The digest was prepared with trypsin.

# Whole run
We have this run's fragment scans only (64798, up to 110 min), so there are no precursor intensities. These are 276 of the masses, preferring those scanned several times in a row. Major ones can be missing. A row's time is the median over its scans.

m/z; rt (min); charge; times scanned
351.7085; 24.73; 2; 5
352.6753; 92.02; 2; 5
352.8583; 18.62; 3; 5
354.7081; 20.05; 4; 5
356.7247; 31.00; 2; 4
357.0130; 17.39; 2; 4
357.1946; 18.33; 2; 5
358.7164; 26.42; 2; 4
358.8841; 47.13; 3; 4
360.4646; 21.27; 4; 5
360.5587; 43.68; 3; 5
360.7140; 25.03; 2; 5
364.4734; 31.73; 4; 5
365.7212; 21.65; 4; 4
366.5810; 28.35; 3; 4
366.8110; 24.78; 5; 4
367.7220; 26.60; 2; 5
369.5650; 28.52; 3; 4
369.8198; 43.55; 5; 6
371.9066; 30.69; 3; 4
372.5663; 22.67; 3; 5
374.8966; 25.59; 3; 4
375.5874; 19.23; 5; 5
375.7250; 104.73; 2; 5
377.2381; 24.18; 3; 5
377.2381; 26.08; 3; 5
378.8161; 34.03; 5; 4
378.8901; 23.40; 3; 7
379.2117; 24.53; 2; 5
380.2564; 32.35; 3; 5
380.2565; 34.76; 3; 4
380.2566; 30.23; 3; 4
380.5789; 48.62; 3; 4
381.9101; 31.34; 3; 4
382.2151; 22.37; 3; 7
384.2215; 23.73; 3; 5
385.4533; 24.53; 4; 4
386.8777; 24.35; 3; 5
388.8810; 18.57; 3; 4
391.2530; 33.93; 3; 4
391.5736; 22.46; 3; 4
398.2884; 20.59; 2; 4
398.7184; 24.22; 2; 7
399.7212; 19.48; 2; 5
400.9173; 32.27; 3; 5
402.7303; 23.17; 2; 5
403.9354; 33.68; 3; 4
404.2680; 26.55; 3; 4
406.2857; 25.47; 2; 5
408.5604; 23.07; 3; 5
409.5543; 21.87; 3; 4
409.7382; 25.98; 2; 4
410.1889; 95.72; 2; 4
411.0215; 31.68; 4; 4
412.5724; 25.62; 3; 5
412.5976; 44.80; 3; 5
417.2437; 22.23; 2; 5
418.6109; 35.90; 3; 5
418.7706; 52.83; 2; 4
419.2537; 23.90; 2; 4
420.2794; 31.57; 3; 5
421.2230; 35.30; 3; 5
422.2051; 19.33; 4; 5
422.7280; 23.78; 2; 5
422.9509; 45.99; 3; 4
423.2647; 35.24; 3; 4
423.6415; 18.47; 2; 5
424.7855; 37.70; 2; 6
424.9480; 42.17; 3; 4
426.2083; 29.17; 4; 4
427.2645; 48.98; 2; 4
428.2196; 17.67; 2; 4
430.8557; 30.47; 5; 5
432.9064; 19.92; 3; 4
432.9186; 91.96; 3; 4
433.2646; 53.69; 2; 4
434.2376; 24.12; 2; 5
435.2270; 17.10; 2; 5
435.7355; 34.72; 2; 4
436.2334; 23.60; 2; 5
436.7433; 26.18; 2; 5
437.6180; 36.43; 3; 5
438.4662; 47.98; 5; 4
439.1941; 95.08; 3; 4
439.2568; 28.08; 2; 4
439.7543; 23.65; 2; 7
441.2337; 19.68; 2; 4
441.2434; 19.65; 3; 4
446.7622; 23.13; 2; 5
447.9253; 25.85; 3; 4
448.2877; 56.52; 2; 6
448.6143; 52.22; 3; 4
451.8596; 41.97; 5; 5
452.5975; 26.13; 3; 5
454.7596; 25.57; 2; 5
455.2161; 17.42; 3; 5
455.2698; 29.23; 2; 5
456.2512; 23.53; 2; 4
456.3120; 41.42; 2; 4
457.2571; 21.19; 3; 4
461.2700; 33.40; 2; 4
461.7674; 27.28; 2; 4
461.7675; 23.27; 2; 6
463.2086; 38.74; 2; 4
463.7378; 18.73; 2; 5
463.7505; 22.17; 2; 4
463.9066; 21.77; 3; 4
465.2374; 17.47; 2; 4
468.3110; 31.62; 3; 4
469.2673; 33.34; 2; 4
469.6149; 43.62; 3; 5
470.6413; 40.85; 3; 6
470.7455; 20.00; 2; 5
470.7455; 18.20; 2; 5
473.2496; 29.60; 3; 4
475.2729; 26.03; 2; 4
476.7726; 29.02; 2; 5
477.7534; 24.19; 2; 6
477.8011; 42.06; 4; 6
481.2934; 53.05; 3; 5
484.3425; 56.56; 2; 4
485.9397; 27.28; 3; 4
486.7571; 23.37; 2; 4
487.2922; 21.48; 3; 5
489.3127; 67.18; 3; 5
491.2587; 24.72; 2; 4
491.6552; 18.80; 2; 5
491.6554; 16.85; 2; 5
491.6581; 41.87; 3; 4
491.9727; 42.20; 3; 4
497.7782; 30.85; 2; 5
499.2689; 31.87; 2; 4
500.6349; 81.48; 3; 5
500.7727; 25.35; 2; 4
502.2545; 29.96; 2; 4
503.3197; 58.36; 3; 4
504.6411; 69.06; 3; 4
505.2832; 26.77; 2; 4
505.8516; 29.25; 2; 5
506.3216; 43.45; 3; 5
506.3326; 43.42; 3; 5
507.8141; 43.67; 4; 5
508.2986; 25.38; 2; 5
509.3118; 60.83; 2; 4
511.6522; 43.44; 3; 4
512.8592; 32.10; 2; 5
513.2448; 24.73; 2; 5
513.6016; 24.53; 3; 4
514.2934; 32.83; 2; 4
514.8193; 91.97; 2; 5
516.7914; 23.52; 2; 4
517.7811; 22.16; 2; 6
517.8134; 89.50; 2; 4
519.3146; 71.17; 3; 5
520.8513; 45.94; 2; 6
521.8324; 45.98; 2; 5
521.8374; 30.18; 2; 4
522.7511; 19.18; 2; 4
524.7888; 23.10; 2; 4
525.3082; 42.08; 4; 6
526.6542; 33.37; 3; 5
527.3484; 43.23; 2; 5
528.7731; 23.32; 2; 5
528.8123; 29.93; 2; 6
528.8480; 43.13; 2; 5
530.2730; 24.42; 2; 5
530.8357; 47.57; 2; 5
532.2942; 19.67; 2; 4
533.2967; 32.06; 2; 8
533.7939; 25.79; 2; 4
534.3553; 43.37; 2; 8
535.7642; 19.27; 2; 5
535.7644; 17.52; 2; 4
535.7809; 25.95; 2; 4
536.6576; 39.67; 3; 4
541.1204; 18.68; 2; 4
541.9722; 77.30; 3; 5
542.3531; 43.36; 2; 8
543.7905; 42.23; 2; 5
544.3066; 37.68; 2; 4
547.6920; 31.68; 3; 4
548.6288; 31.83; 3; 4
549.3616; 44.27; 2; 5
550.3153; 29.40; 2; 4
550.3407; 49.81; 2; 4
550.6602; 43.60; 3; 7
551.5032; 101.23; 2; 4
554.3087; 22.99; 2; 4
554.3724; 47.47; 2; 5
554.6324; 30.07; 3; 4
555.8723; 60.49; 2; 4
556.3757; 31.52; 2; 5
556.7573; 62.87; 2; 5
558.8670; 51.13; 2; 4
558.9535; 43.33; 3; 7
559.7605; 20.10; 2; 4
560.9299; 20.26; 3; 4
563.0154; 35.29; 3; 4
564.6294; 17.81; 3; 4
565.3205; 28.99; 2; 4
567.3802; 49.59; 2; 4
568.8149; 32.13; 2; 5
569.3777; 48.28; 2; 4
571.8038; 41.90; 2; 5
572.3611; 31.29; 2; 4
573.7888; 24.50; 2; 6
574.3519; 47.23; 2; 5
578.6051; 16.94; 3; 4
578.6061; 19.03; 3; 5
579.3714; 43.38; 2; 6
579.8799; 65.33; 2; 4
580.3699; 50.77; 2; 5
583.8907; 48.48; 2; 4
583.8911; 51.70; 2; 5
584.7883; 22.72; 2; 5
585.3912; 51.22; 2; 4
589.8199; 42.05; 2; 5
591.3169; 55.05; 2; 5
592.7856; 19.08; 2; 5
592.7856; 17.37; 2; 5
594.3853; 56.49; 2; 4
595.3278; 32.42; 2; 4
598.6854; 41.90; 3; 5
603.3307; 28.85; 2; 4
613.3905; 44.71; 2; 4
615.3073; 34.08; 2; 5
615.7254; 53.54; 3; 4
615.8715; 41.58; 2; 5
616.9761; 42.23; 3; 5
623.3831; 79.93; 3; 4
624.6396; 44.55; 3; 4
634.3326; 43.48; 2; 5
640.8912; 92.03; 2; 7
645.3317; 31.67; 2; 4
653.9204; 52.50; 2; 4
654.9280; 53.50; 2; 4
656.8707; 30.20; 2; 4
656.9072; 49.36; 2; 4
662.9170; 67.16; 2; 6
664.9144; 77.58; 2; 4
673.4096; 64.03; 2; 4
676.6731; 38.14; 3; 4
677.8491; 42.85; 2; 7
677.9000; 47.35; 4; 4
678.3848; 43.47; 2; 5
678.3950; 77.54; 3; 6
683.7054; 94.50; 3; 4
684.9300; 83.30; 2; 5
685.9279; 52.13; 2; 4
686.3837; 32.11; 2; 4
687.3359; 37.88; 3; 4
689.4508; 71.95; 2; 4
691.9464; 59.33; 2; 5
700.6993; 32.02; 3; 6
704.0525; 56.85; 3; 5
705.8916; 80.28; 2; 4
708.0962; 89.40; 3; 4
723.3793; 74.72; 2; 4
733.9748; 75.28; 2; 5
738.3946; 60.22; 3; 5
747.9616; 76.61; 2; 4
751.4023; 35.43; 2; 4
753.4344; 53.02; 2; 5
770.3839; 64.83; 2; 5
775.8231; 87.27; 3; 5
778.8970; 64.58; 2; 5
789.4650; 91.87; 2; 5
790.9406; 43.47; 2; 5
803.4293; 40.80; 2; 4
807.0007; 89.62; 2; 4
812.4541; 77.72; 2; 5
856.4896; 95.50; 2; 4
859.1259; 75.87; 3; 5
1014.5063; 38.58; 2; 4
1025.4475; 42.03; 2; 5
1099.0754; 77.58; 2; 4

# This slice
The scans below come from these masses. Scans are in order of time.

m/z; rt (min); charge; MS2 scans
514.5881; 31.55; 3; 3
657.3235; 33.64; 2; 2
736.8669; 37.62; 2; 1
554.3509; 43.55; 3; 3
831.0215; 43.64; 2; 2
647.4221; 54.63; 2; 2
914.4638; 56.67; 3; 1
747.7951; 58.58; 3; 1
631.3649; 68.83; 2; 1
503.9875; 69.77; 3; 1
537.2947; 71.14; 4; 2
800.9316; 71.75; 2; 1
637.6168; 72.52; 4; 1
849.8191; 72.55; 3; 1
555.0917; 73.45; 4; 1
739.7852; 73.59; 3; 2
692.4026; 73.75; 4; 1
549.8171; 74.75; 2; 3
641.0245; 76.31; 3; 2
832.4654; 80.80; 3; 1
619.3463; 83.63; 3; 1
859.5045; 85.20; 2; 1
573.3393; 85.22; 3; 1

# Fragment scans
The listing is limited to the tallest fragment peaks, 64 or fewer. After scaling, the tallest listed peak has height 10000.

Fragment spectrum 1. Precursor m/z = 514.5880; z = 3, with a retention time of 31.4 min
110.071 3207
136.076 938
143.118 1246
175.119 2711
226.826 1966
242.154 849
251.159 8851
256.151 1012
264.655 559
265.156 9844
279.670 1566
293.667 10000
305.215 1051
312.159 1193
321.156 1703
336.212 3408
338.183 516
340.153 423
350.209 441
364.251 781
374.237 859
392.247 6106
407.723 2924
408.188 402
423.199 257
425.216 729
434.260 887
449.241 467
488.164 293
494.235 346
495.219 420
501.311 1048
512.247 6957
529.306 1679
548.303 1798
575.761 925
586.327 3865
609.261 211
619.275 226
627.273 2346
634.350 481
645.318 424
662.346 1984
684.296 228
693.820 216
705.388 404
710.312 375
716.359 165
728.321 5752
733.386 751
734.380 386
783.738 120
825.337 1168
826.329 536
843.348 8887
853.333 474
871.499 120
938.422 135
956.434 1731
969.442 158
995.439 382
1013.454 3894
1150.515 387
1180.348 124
Rank 1: (tmtpro)-SHGIDTDSSYR
Assignment confidence: confident
Identified fragments: imm H 110.071, imm Y 136.076, y1 175.119, b2-H2O++ 256.151, b2++ 265.156, b3++ 293.667, whole tag 305.215, y2-NH3 321.156, y2 338.183, b4++ 350.209, a1 364.251, b1 392.247, b5++ 407.723, y3-NH3 408.188, int(HGID) 423.199, y3 425.216, b6-H2O++ 449.241, y4-H2O 494.235, y4-NH3 495.219, a2 501.311, y4 512.247, b2 529.306, y10++ 575.761, b3 586.327, y5-H2O 609.261, y5 627.273, y6-H2O 710.312, y6 728.321, y7-H2O 825.337, y7-NH3 826.329, y7 843.348, y8-H2O 938.422, y8 956.434, y9-H2O 995.439, y9 1013.454, y10 1150.515

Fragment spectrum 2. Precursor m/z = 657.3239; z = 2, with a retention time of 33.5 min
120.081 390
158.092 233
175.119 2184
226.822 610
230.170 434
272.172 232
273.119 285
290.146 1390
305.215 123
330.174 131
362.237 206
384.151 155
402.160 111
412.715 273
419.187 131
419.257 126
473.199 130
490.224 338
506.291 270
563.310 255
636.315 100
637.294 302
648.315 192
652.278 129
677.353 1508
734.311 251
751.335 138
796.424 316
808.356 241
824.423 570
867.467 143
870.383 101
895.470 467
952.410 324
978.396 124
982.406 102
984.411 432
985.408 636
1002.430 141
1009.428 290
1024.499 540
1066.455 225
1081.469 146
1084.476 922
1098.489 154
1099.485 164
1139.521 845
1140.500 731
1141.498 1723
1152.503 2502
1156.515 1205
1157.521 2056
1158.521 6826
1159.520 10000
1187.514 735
Rank 1: (tmtpro)-GGSGNFAEDR
Assignment confidence: confident
Identified fragments: imm F 120.081, y1-NH3 158.092, y1 175.119, y2-NH3 273.119, y2 290.146, whole tag 305.215, b1 362.237, y3-NH3 402.160, y3 419.187, b2 419.257, y4-NH3 473.199, y4 490.224, b3 506.291, b4 563.310, y5 637.294, precursor-H2O++ 648.315, b5 677.353, y6-NH3 734.311, y6 751.335, a6 796.424, y7 808.356, b6 824.423, y9 952.410, b8 1024.499, b9 1139.521

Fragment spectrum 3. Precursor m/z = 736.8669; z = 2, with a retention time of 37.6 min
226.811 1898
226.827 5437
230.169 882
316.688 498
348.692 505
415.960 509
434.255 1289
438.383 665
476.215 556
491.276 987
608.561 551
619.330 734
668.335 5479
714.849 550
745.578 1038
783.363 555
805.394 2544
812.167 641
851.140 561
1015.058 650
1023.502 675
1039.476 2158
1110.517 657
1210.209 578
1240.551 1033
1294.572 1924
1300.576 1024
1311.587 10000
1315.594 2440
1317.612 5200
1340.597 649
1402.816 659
Rank 1: (tmtpro)-EGQADFASTSR
Assignment confidence: confident
Identified fragments: b1 434.255, b2 491.276, b3 619.330, y6 668.335, y7 783.363, b5 805.394, b7 1023.502, y10 1039.476, b8 1110.517

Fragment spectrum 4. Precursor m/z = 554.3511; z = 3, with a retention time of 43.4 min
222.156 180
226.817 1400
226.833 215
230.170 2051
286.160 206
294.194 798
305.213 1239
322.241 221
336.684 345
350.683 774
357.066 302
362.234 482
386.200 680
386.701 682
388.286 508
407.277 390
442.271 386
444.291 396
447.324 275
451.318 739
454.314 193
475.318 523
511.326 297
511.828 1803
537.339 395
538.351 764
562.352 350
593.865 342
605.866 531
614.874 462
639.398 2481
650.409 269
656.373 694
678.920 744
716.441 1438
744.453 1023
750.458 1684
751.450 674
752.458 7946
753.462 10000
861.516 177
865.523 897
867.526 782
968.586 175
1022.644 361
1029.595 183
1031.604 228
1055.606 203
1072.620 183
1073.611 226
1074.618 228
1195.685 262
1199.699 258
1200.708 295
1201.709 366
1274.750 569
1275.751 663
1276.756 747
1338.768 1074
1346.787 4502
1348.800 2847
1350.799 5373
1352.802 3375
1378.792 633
Rank 1: (tmtpro)-GLK(tmtpro)DTSK(tmtpro)
Assignment confidence: probable
Identified fragments: whole tag 305.213, b1 362.234, a2 447.324, y1 451.318, b3++ 454.314, b2 475.318, b4++ 511.828, y2 538.351, b5++ 562.352, y5++ 593.865, b6++ 605.866, y3 639.398, y6++ 650.409, b4 1022.644

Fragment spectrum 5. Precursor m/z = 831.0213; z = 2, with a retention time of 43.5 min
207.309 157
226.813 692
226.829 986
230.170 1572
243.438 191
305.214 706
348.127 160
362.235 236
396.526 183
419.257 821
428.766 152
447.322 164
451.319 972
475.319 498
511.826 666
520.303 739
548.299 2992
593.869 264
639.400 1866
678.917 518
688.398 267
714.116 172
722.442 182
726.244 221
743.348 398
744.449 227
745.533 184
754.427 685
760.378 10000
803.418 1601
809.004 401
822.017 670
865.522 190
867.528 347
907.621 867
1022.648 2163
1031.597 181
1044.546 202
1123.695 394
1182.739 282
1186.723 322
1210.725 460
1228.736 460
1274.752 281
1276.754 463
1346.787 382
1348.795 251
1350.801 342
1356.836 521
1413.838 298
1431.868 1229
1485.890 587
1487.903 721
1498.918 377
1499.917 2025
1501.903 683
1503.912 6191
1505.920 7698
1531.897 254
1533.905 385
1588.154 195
The same neutral mass as scan 4, in a different charge state and at about the same time. The peaks in common include scan 4's b1, b2, b4, b4++, y1, y3 and y5++.
Rank 1: (tmtpro)-GLK(tmtpro)DTSK(tmtpro)
Assignment confidence: confident
Identified fragments: whole tag 305.214, b1 362.235, a2 447.322, y1 451.319, b2 475.319, b4++ 511.826, y5++ 593.869, y3 639.400, y4 754.427, precursor-H2O++ 822.017, b3 907.621, b4 1022.648, b5 1123.695, a6 1182.739, y5 1186.723, b6 1210.725

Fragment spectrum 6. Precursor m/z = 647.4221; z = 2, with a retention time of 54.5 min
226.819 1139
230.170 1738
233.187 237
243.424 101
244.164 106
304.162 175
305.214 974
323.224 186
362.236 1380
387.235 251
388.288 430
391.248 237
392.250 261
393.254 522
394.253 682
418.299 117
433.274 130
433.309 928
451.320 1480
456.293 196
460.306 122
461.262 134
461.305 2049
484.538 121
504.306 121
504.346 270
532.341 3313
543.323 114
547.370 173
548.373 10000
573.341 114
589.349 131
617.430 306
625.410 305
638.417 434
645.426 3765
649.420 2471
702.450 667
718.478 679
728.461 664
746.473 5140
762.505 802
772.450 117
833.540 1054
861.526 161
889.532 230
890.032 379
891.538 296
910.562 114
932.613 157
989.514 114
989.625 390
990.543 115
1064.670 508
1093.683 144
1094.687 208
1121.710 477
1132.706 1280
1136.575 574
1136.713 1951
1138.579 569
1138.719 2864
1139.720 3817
Rank 1: (tmtpro)-GVALTPK(tmtpro)
Assignment confidence: confident
Identified fragments: whole tag 305.214, b1 362.236, a2 433.309, y1 451.320, b2 461.305, a3 504.346, b3 532.341, y2 548.373, a4 617.430, precursor-H2O++ 638.417, b4 645.426, y3 649.420, a5 718.478, b5-H2O 728.461, b5 746.473, y4 762.505, y5 833.540, y6 932.613

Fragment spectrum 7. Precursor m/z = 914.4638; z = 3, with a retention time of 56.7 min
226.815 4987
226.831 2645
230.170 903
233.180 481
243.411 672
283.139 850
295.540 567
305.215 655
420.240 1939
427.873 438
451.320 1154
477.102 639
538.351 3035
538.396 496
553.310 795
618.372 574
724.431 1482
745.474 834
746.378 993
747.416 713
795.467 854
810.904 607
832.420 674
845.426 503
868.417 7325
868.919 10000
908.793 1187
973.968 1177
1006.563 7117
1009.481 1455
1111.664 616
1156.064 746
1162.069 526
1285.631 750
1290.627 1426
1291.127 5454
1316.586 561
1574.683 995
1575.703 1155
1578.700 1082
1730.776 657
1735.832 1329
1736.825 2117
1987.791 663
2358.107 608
Rank 1: (tmtpro)-DVVETTRGEAEEDPNAWSK(tmtpro)
Assignment confidence: confident
Identified fragments: int(PNA) 283.139, whole tag 305.215, b1 420.240, y1 451.320, y2 538.351, b7++ 553.310, b3 618.372, y3 724.431, b11++ 746.378, b4 747.416, y4 795.467, b12++ 810.904, b13++ 868.417, b13++ 13C 868.919, precursor-NH3+++ 908.793, b15++ 973.968, y6 1006.563, b16++ 1009.481, b13 1735.832, b13 13C 1736.825

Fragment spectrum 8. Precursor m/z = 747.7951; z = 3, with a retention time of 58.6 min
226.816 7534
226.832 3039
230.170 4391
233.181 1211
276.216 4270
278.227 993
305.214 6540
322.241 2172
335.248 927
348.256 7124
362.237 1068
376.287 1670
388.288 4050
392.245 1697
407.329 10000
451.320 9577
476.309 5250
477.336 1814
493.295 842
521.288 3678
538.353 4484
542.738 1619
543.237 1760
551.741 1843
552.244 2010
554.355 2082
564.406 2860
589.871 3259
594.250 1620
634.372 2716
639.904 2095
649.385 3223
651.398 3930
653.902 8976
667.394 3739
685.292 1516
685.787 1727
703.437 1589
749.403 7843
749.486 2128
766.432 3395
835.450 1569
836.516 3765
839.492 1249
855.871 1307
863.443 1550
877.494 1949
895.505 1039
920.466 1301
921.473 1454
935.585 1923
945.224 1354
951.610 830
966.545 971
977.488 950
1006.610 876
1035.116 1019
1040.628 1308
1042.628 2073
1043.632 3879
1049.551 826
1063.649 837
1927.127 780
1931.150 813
Rank 1: (tmtpro)-K(tmtpro)VDVGAQVSGQLK(tmtpro)
Assignment confidence: confident
Identified fragments: whole tag 305.214, y1 451.320, b3++ 476.309, b5++ 554.355, y2 564.406, b6++ 589.871, b7++ 653.902, b8++ 703.437, y4 749.486, y5 836.516, b11++ 839.492, y6 935.585, b3 951.610, y7 1063.649

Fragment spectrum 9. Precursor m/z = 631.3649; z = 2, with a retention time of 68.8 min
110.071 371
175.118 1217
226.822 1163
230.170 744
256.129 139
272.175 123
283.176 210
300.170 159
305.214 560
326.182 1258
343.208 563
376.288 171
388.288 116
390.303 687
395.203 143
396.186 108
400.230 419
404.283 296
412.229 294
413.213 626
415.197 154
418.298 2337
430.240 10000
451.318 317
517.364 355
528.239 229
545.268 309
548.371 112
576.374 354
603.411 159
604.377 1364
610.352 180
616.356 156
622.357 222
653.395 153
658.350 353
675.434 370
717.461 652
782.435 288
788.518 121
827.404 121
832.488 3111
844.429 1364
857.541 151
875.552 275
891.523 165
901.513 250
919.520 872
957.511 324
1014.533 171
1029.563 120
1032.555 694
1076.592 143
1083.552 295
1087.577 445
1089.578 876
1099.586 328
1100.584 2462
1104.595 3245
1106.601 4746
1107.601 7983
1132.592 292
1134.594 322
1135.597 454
Rank 1: (tmtpro)-LWIDSPAR
Assignment confidence: confident
Identified fragments: y1 175.118, int(SPA) 256.129, int(WI-CO) 272.175, int(WI) 300.170, whole tag 305.214, y3-NH3 326.182, y3 343.208, a1 390.303, y4-H2O 412.229, y4-NH3 413.213, int(WID) 415.197, b1 418.298, y4 430.240, y5-NH3 528.239, y5 545.268, b2 604.377, precursor-H2O++ 622.357, y6 658.350, b3 717.461, y7-NH3 827.404, b4 832.488, y7 844.429, a5 891.523, b5-H2O 901.513, b5 919.520

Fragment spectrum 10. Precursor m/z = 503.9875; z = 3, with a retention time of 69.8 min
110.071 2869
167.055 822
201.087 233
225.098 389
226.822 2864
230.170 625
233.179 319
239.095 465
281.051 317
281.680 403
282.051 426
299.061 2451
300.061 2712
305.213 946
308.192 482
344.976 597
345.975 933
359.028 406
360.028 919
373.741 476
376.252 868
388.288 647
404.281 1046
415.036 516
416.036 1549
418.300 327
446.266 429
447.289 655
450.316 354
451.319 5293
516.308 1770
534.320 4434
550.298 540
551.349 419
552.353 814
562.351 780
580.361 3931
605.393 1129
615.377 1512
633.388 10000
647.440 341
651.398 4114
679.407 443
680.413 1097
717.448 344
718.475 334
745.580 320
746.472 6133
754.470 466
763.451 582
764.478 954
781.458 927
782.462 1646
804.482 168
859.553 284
Rank 1: (tmtpro)-AASVLLAEK(tmtpro)
Assignment confidence: confident
Identified fragments: int(AE) 201.087, y2-H2O++ 281.680, whole tag 305.213, y4-H2O++ 373.741, b1 376.252, b2 447.289, y1 451.319, b3-H2O 516.308, b3 534.320, y2-H2O 562.351, y2 580.361, a4 605.393, b4-H2O 615.377, b4 633.388, y3 651.398, a5 718.475, b5 746.472, y4 764.478, b6 859.553

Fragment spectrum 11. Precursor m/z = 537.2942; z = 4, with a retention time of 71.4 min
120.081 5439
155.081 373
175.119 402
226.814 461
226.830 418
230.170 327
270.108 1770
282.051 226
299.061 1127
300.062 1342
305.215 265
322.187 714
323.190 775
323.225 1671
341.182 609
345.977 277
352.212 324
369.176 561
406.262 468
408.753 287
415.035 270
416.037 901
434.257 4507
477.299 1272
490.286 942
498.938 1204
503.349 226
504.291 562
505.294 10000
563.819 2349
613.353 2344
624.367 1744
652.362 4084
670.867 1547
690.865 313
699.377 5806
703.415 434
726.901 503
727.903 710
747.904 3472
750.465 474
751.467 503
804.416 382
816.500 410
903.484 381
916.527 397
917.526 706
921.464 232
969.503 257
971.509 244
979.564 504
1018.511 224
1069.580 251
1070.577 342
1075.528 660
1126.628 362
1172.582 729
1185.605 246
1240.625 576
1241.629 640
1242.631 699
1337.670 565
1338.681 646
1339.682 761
Rank 1: not identified

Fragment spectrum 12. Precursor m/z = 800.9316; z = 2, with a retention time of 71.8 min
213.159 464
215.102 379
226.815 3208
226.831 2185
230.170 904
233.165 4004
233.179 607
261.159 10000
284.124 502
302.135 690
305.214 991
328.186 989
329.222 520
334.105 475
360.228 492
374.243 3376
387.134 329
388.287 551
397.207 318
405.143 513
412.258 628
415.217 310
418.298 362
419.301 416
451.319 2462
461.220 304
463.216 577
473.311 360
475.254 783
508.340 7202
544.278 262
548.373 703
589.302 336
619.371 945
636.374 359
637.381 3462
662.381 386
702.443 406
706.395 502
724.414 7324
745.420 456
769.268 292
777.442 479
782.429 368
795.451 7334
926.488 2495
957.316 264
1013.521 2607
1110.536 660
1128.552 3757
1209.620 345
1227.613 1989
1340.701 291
Rank 1: LFIVDSMASEGK(tmtpro)
Assignment confidence: confident
Identified fragments: int(IV) 213.159, int(VD) 215.102, a2 233.165, b2 261.159, int(VDS-H2O) 284.124, int(VDS) 302.135, whole tag 305.214, int(IVD) 328.186, int(DSM) 334.105, int(FIV) 360.228, b3 374.243, int(DSMA) 405.143, int(IVDS) 415.217, y1 451.319, b4 473.311, int(FIVD) 475.254, y2 508.340, y3-H2O 619.371, y3 637.381, y4 724.414, y5-H2O 777.442, y5 795.451, y6 926.488, y7 1013.521, y8-H2O 1110.536, y8 1128.552, y9 1227.613, y10 1340.701

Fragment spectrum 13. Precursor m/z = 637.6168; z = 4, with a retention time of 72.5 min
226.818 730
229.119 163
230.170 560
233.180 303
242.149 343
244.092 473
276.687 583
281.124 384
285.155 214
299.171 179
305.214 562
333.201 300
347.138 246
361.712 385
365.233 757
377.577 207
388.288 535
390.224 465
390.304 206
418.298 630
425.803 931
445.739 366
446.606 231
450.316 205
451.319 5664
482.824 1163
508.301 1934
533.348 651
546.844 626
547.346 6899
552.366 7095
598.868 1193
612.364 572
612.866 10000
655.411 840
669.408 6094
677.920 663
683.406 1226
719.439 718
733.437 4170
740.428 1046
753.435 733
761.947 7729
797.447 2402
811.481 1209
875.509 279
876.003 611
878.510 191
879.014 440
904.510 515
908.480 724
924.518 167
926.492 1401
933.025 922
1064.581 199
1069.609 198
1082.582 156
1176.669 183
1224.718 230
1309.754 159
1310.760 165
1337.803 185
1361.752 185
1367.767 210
Rank 1: (tmtpro)-IK(tmtpro)NEMLQGVEGGMTK(tmtpro)
Assignment confidence: confident
Identified fragments: int(VE) 229.119, int(LQ) 242.149, int(NE) 244.092, y2++ 276.687, int(QGV) 285.155, int(LQG) 299.171, whole tag 305.214, y3-H2O++ 333.201, int(GGMT) 347.138, y4-H2O++ 361.712, y5-H2O++ 390.224, a1 390.304, b1 418.298, b2++ 425.803, y1 451.319, b3++ 482.824, b4++ 547.346, y2 552.366, b5++ 612.866, b6++ 669.408, y3 683.406, b7++ 733.437, y4 740.428, b8-NH3++ 753.435, b8++ 761.947, y5 797.447, b9++ 811.481, b10++ 876.003, b11++ 904.510, y6-H2O 908.480, b12-NH3++ 924.518, y6 926.492, b12++ 933.025, y8 1082.582, b5 1224.718, b6 1337.803

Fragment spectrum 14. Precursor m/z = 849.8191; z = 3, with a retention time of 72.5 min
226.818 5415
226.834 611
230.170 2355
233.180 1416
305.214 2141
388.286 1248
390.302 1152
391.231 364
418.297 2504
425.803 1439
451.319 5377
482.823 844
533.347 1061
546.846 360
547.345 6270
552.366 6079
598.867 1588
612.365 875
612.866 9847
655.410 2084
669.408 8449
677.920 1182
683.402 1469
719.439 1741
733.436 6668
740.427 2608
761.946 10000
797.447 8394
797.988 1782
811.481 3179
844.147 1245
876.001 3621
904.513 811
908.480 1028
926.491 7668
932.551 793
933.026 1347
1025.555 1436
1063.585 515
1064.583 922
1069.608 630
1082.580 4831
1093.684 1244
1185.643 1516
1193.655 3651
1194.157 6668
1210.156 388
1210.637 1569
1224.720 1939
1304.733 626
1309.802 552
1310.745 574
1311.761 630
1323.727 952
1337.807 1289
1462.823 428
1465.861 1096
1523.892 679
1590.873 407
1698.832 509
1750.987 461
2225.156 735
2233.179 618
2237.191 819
Same neutral mass as scan 13, in a different charge state and at about the same time. Shared peaks include scan 13's b12++, y1, y2, y3, y4, y5, y6 and y8.
Rank 1: (tmtpro)-IK(tmtpro)NEMLQGVEGGMTK(tmtpro)
Assignment confidence: confident
Identified fragments: whole tag 305.214, a1 390.302, b1 418.297, b2++ 425.803, y1 451.319, b3++ 482.823, b4++ 547.345, y2 552.366, b5++ 612.866, b6++ 669.408, y3 683.402, b7++ 733.436, y4 740.427, b8++ 761.946, y5 797.447, b9++ 811.481, precursor-NH3+++ 844.147, b10++ 876.001, b11++ 904.513, y6-H2O 908.480, y6 926.491, b12++ 933.026, y7 1025.555, y8 1082.580, b4 1093.684, y9 1210.637, b5 1224.720, y10 1323.727, b6 1337.807, b7 1465.861, b10 1750.987

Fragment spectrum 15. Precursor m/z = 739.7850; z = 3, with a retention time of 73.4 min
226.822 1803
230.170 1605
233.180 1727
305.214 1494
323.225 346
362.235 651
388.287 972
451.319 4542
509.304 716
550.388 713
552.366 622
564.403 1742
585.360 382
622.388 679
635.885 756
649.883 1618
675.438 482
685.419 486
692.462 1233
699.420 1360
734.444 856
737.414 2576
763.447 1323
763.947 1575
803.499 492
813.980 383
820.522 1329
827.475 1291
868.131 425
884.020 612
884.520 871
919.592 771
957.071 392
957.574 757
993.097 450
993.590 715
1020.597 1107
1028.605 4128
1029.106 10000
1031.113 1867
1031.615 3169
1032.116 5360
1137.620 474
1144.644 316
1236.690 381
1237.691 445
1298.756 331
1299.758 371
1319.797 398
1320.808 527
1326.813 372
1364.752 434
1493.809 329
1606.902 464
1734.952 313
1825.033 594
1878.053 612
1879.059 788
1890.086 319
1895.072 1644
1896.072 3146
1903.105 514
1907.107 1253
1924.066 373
Rank 1: (tmtpro)-GFLDK(tmtpro)EVQQLK(tmtpro)
Assignment confidence: confident
Identified fragments: whole tag 305.214, b1 362.235, y1 451.319, b2 509.304, y2 564.403, b5++ 585.360, b3 622.388, b6++ 649.883, y3-NH3 675.438, y3 692.462, b7++ 699.420, b4 737.414, b8++ 763.447, b8++ 13C 763.947, y4-NH3 803.499, y4 820.522, b9++ 827.475, b10++ 884.020, b10++ 13C 884.520, y5 919.592, b6 1298.756, b6 13C 1299.758

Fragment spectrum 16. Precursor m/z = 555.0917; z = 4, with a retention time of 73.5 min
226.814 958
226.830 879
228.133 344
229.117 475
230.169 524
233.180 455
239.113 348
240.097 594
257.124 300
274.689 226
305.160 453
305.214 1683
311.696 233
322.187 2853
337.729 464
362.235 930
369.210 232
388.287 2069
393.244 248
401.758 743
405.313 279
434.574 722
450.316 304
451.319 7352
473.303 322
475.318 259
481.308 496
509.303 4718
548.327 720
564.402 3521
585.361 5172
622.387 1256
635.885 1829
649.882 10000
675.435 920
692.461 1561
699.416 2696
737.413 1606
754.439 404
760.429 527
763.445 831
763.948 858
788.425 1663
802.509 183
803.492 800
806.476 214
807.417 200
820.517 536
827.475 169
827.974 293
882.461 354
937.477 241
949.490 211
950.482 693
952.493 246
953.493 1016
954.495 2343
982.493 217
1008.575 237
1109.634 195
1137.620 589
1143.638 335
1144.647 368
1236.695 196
Same neutral mass as scan 15, in a different charge state and at about the same time. The peaks in common include that scan's b6++, b7++, b8++, b9++, y1, y2, y3 and y4.
Rank 1: (tmtpro)-GFLDK(tmtpro)EVQQLK(tmtpro)
Assignment confidence: confident
Identified fragments: int(VQ) 228.133, int(LD) 229.117, int(QQ) 257.124, whole tag 305.214, b1 362.235, y1 451.319, a2 481.308, b2 509.303, y2 564.402, b5++ 585.361, b3 622.387, b6++ 649.882, y3-NH3 675.435, y3 692.461, b7++ 699.416, b4 737.413, b8-H2O++ 754.439, b8++ 763.445, b8++ 13C 763.948, y4-H2O 802.509, y4-NH3 803.492, y4 820.517, b9++ 827.475, b9++ 13C 827.974

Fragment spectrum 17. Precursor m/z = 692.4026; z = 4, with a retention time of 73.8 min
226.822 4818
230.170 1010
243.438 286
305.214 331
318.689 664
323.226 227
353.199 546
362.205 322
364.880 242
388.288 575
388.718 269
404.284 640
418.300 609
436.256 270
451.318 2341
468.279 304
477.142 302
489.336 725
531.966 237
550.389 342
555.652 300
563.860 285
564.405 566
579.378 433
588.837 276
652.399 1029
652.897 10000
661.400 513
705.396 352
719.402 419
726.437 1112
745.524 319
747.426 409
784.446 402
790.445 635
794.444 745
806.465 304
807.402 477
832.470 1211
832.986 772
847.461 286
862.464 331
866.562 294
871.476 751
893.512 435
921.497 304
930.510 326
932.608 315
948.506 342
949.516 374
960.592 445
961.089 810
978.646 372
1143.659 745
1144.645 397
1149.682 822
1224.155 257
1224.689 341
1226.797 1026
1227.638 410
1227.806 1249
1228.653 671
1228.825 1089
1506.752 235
Rank 1: (tmtpro)-ALM(ox)SAVPIPDPDLEK(tmtpro)NK(tmtpro)
Assignment confidence: probable
Identified fragments: whole tag 305.214, y1 451.318, b2 489.336, y4++ 563.860, b4-H2O 705.396, y7++ 726.437, b5 794.444, y9++ 832.470, b6 893.512

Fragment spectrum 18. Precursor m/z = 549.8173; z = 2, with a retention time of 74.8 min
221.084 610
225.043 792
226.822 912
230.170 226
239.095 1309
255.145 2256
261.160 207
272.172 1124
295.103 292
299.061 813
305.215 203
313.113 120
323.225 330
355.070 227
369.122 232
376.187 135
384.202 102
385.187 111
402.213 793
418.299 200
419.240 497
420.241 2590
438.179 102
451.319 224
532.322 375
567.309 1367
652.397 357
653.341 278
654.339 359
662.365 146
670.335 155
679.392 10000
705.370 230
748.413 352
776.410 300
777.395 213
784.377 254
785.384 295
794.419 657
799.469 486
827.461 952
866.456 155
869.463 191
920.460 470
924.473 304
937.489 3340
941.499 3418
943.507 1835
Rank 1: no peptide assigned

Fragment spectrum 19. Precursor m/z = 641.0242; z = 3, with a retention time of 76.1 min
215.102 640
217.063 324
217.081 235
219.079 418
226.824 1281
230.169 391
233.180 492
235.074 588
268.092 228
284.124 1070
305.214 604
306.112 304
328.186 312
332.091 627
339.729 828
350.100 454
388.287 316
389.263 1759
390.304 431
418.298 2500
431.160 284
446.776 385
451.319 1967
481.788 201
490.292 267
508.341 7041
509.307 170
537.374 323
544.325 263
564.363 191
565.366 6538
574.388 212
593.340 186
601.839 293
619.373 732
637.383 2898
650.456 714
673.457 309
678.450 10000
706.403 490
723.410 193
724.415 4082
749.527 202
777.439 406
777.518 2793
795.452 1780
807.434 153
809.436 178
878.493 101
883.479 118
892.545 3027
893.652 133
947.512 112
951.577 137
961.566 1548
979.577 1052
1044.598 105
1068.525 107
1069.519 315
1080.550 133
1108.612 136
Relative to scan 12, the neutral mass is about 320.20 Da heavier. Recurring here: scan 12's y1, y2, y3, y4 and y5.
Rank 1: (tmtpro)-LFIVDSM(ox)ASEGK(tmtpro)
Assignment confidence: confident
Identified fragments: int(VD) 215.102, int(SM(ox)-H2O) 217.063, int(SE) 217.081, int(M(ox)A) 219.079, int(SM(ox)) 235.074, whole tag 305.214, int(SM(ox)A) 306.112, int(IVD) 328.186, int(DSM(ox)-H2O) 332.091, int(DSM(ox)) 350.100, a1 390.304, b1 418.298, y1 451.319, y2 508.341, a2 537.374, b2 565.366, y3-H2O 619.373, y3 637.383, a3 650.456, b3 678.450, y4-H2O 706.403, y4 724.415, a4 749.527, y5-H2O 777.439, b4 777.518, y5 795.452, y6-CH4SO 878.493, b5 892.545, a6 951.577, b6-H2O 961.566, b6 979.577, y8-CH4SO 1080.550

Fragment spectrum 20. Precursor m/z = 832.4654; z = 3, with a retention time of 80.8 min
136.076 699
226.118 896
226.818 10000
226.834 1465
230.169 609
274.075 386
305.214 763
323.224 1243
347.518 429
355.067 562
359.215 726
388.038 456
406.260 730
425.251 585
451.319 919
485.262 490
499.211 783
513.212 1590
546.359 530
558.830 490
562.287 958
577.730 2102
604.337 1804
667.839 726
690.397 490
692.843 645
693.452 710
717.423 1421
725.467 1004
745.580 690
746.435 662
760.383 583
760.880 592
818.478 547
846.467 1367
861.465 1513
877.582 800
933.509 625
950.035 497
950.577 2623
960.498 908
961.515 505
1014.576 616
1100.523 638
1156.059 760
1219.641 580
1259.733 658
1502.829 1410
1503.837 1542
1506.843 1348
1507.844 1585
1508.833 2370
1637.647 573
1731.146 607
Rank 1: unassigned

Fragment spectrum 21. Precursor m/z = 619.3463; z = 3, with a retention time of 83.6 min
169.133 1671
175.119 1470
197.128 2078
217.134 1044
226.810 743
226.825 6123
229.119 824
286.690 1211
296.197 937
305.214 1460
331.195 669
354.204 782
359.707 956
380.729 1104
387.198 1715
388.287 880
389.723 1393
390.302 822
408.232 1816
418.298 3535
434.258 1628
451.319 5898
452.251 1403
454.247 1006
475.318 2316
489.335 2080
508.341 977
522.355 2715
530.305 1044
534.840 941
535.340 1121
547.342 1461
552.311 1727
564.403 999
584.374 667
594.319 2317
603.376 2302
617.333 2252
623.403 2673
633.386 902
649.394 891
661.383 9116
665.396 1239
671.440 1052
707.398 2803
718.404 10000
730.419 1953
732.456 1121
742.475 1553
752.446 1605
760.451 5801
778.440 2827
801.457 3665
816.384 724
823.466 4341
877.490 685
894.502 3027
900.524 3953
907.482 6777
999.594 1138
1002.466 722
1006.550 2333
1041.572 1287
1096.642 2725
Rank 1: (tmtpro)-IANDPFAGTLTYIR
Assignment confidence: confident
Identified fragments: y1 175.119, whole tag 305.214, a1 390.302, b1 418.298, b2 489.335, y4 552.311, b3 603.376, y5 665.396, b4 718.404, y7 823.466, y8 894.502, y9 1041.572
Probably mixed in: (tmtpro)-ELNVPVVALSQLNR (3+), giving y4 530.305, b2 547.342, y5 617.333, b3 661.383, y6 730.419, b4 760.451, y7 801.457, y8 900.524, y9 999.594, y10 1096.642

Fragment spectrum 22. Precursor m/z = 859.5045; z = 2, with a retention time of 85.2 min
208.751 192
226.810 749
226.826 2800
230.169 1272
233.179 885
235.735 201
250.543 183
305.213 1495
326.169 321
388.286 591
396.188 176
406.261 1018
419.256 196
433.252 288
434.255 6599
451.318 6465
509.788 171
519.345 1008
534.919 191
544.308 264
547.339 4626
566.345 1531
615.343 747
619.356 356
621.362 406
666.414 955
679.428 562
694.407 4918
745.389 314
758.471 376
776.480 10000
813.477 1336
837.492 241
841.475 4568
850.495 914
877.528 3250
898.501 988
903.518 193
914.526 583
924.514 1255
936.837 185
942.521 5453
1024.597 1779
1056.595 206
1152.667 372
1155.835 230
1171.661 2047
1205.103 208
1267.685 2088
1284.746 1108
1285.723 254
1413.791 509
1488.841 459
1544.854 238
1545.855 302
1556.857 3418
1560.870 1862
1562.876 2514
Rank 1: (tmtpro)-EIFFTPLDK(tmtpro)
Assignment confidence: confident
Identified fragments: whole tag 305.213, int(PLD) 326.169, int(FFT) 396.188, a1 406.261, b1 434.255, y1 451.318, a2 519.345, b2 547.339, y2 566.345, a3 666.414, y3 679.428, b3 694.407, y4-H2O 758.471, y4 776.480, a4 813.477, b4 841.475, precursor-H2O++ 850.495, y5 877.528, a5 914.526, b5-H2O 924.514, b5 942.521, y6 1024.597, b7 1152.667, y7 1171.661, b8 1267.685, y8 1284.746

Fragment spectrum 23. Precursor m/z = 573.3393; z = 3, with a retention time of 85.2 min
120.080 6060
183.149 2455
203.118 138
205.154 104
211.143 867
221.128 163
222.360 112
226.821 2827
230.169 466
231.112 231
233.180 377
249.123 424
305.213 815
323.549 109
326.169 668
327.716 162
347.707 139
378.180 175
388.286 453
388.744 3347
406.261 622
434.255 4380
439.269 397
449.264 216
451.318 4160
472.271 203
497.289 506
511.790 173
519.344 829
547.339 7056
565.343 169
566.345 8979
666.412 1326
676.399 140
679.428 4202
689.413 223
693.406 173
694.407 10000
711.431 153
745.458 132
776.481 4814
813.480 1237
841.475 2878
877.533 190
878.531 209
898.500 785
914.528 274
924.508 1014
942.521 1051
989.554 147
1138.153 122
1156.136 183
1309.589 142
The same neutral mass as scan 22, at another charge and at about the same time. Recurring here: that scan's b3, b4, b5, y1, y2, y3, y4 and y5.
Rank 1: (tmtpro)-EIFFTPLDK(tmtpro)
Assignment confidence: confident
Identified fragments: imm F 120.080, int(PL-CO) 183.149, int(PL) 211.143, int(FT-CO) 221.128, int(FT-H2O) 231.112, int(FT) 249.123, whole tag 305.213, int(PLD) 326.169, y4++ 388.744, a1 406.261, b1 434.255, y5++ 439.269, y1 451.318, a2 519.344, b2 547.339, y2 566.345, a3 666.412, b3-H2O 676.399, y3 679.428, b3 694.407, y4 776.481, a4 813.480, b4 841.475, y5 877.533, y5 13C 878.531, a5 914.528, b5-H2O 924.508, b5 942.521

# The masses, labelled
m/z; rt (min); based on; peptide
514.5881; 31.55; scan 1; (tmtpro)-SHGIDTDSSYR
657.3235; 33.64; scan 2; (tmtpro)-GGSGNFAEDR
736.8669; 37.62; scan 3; (tmtpro)-EGQADFASTSR
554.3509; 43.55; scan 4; (tmtpro)-GLK(tmtpro)DTSK(tmtpro)
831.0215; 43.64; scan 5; (tmtpro)-GLK(tmtpro)DTSK(tmtpro)
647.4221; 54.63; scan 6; (tmtpro)-GVALTPK(tmtpro)
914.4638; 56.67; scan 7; (tmtpro)-DVVETTRGEAEEDPNAWSK(tmtpro)
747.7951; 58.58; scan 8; (tmtpro)-K(tmtpro)VDVGAQVSGQLK(tmtpro)
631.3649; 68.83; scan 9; (tmtpro)-LWIDSPAR
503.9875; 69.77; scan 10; (tmtpro)-AASVLLAEK(tmtpro)
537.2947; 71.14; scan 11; unknown
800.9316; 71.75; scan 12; LFIVDSMASEGK(tmtpro)
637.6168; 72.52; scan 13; (tmtpro)-IK(tmtpro)NEMLQGVEGGMTK(tmtpro)
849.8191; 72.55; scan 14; (tmtpro)-IK(tmtpro)NEMLQGVEGGMTK(tmtpro)
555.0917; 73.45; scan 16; (tmtpro)-GFLDK(tmtpro)EVQQLK(tmtpro)
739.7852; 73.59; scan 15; (tmtpro)-GFLDK(tmtpro)EVQQLK(tmtpro)
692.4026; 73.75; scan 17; (tmtpro)-ALM(ox)SAVPIPDPDLEK(tmtpro)NK(tmtpro)
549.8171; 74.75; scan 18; unknown
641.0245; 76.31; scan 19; (tmtpro)-LFIVDSM(ox)ASEGK(tmtpro)
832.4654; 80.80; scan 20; unknown
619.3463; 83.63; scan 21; (tmtpro)-IANDPFAGTLTYIR
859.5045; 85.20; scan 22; (tmtpro)-EIFFTPLDK(tmtpro)
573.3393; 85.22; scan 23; (tmtpro)-EIFFTPLDK(tmtpro)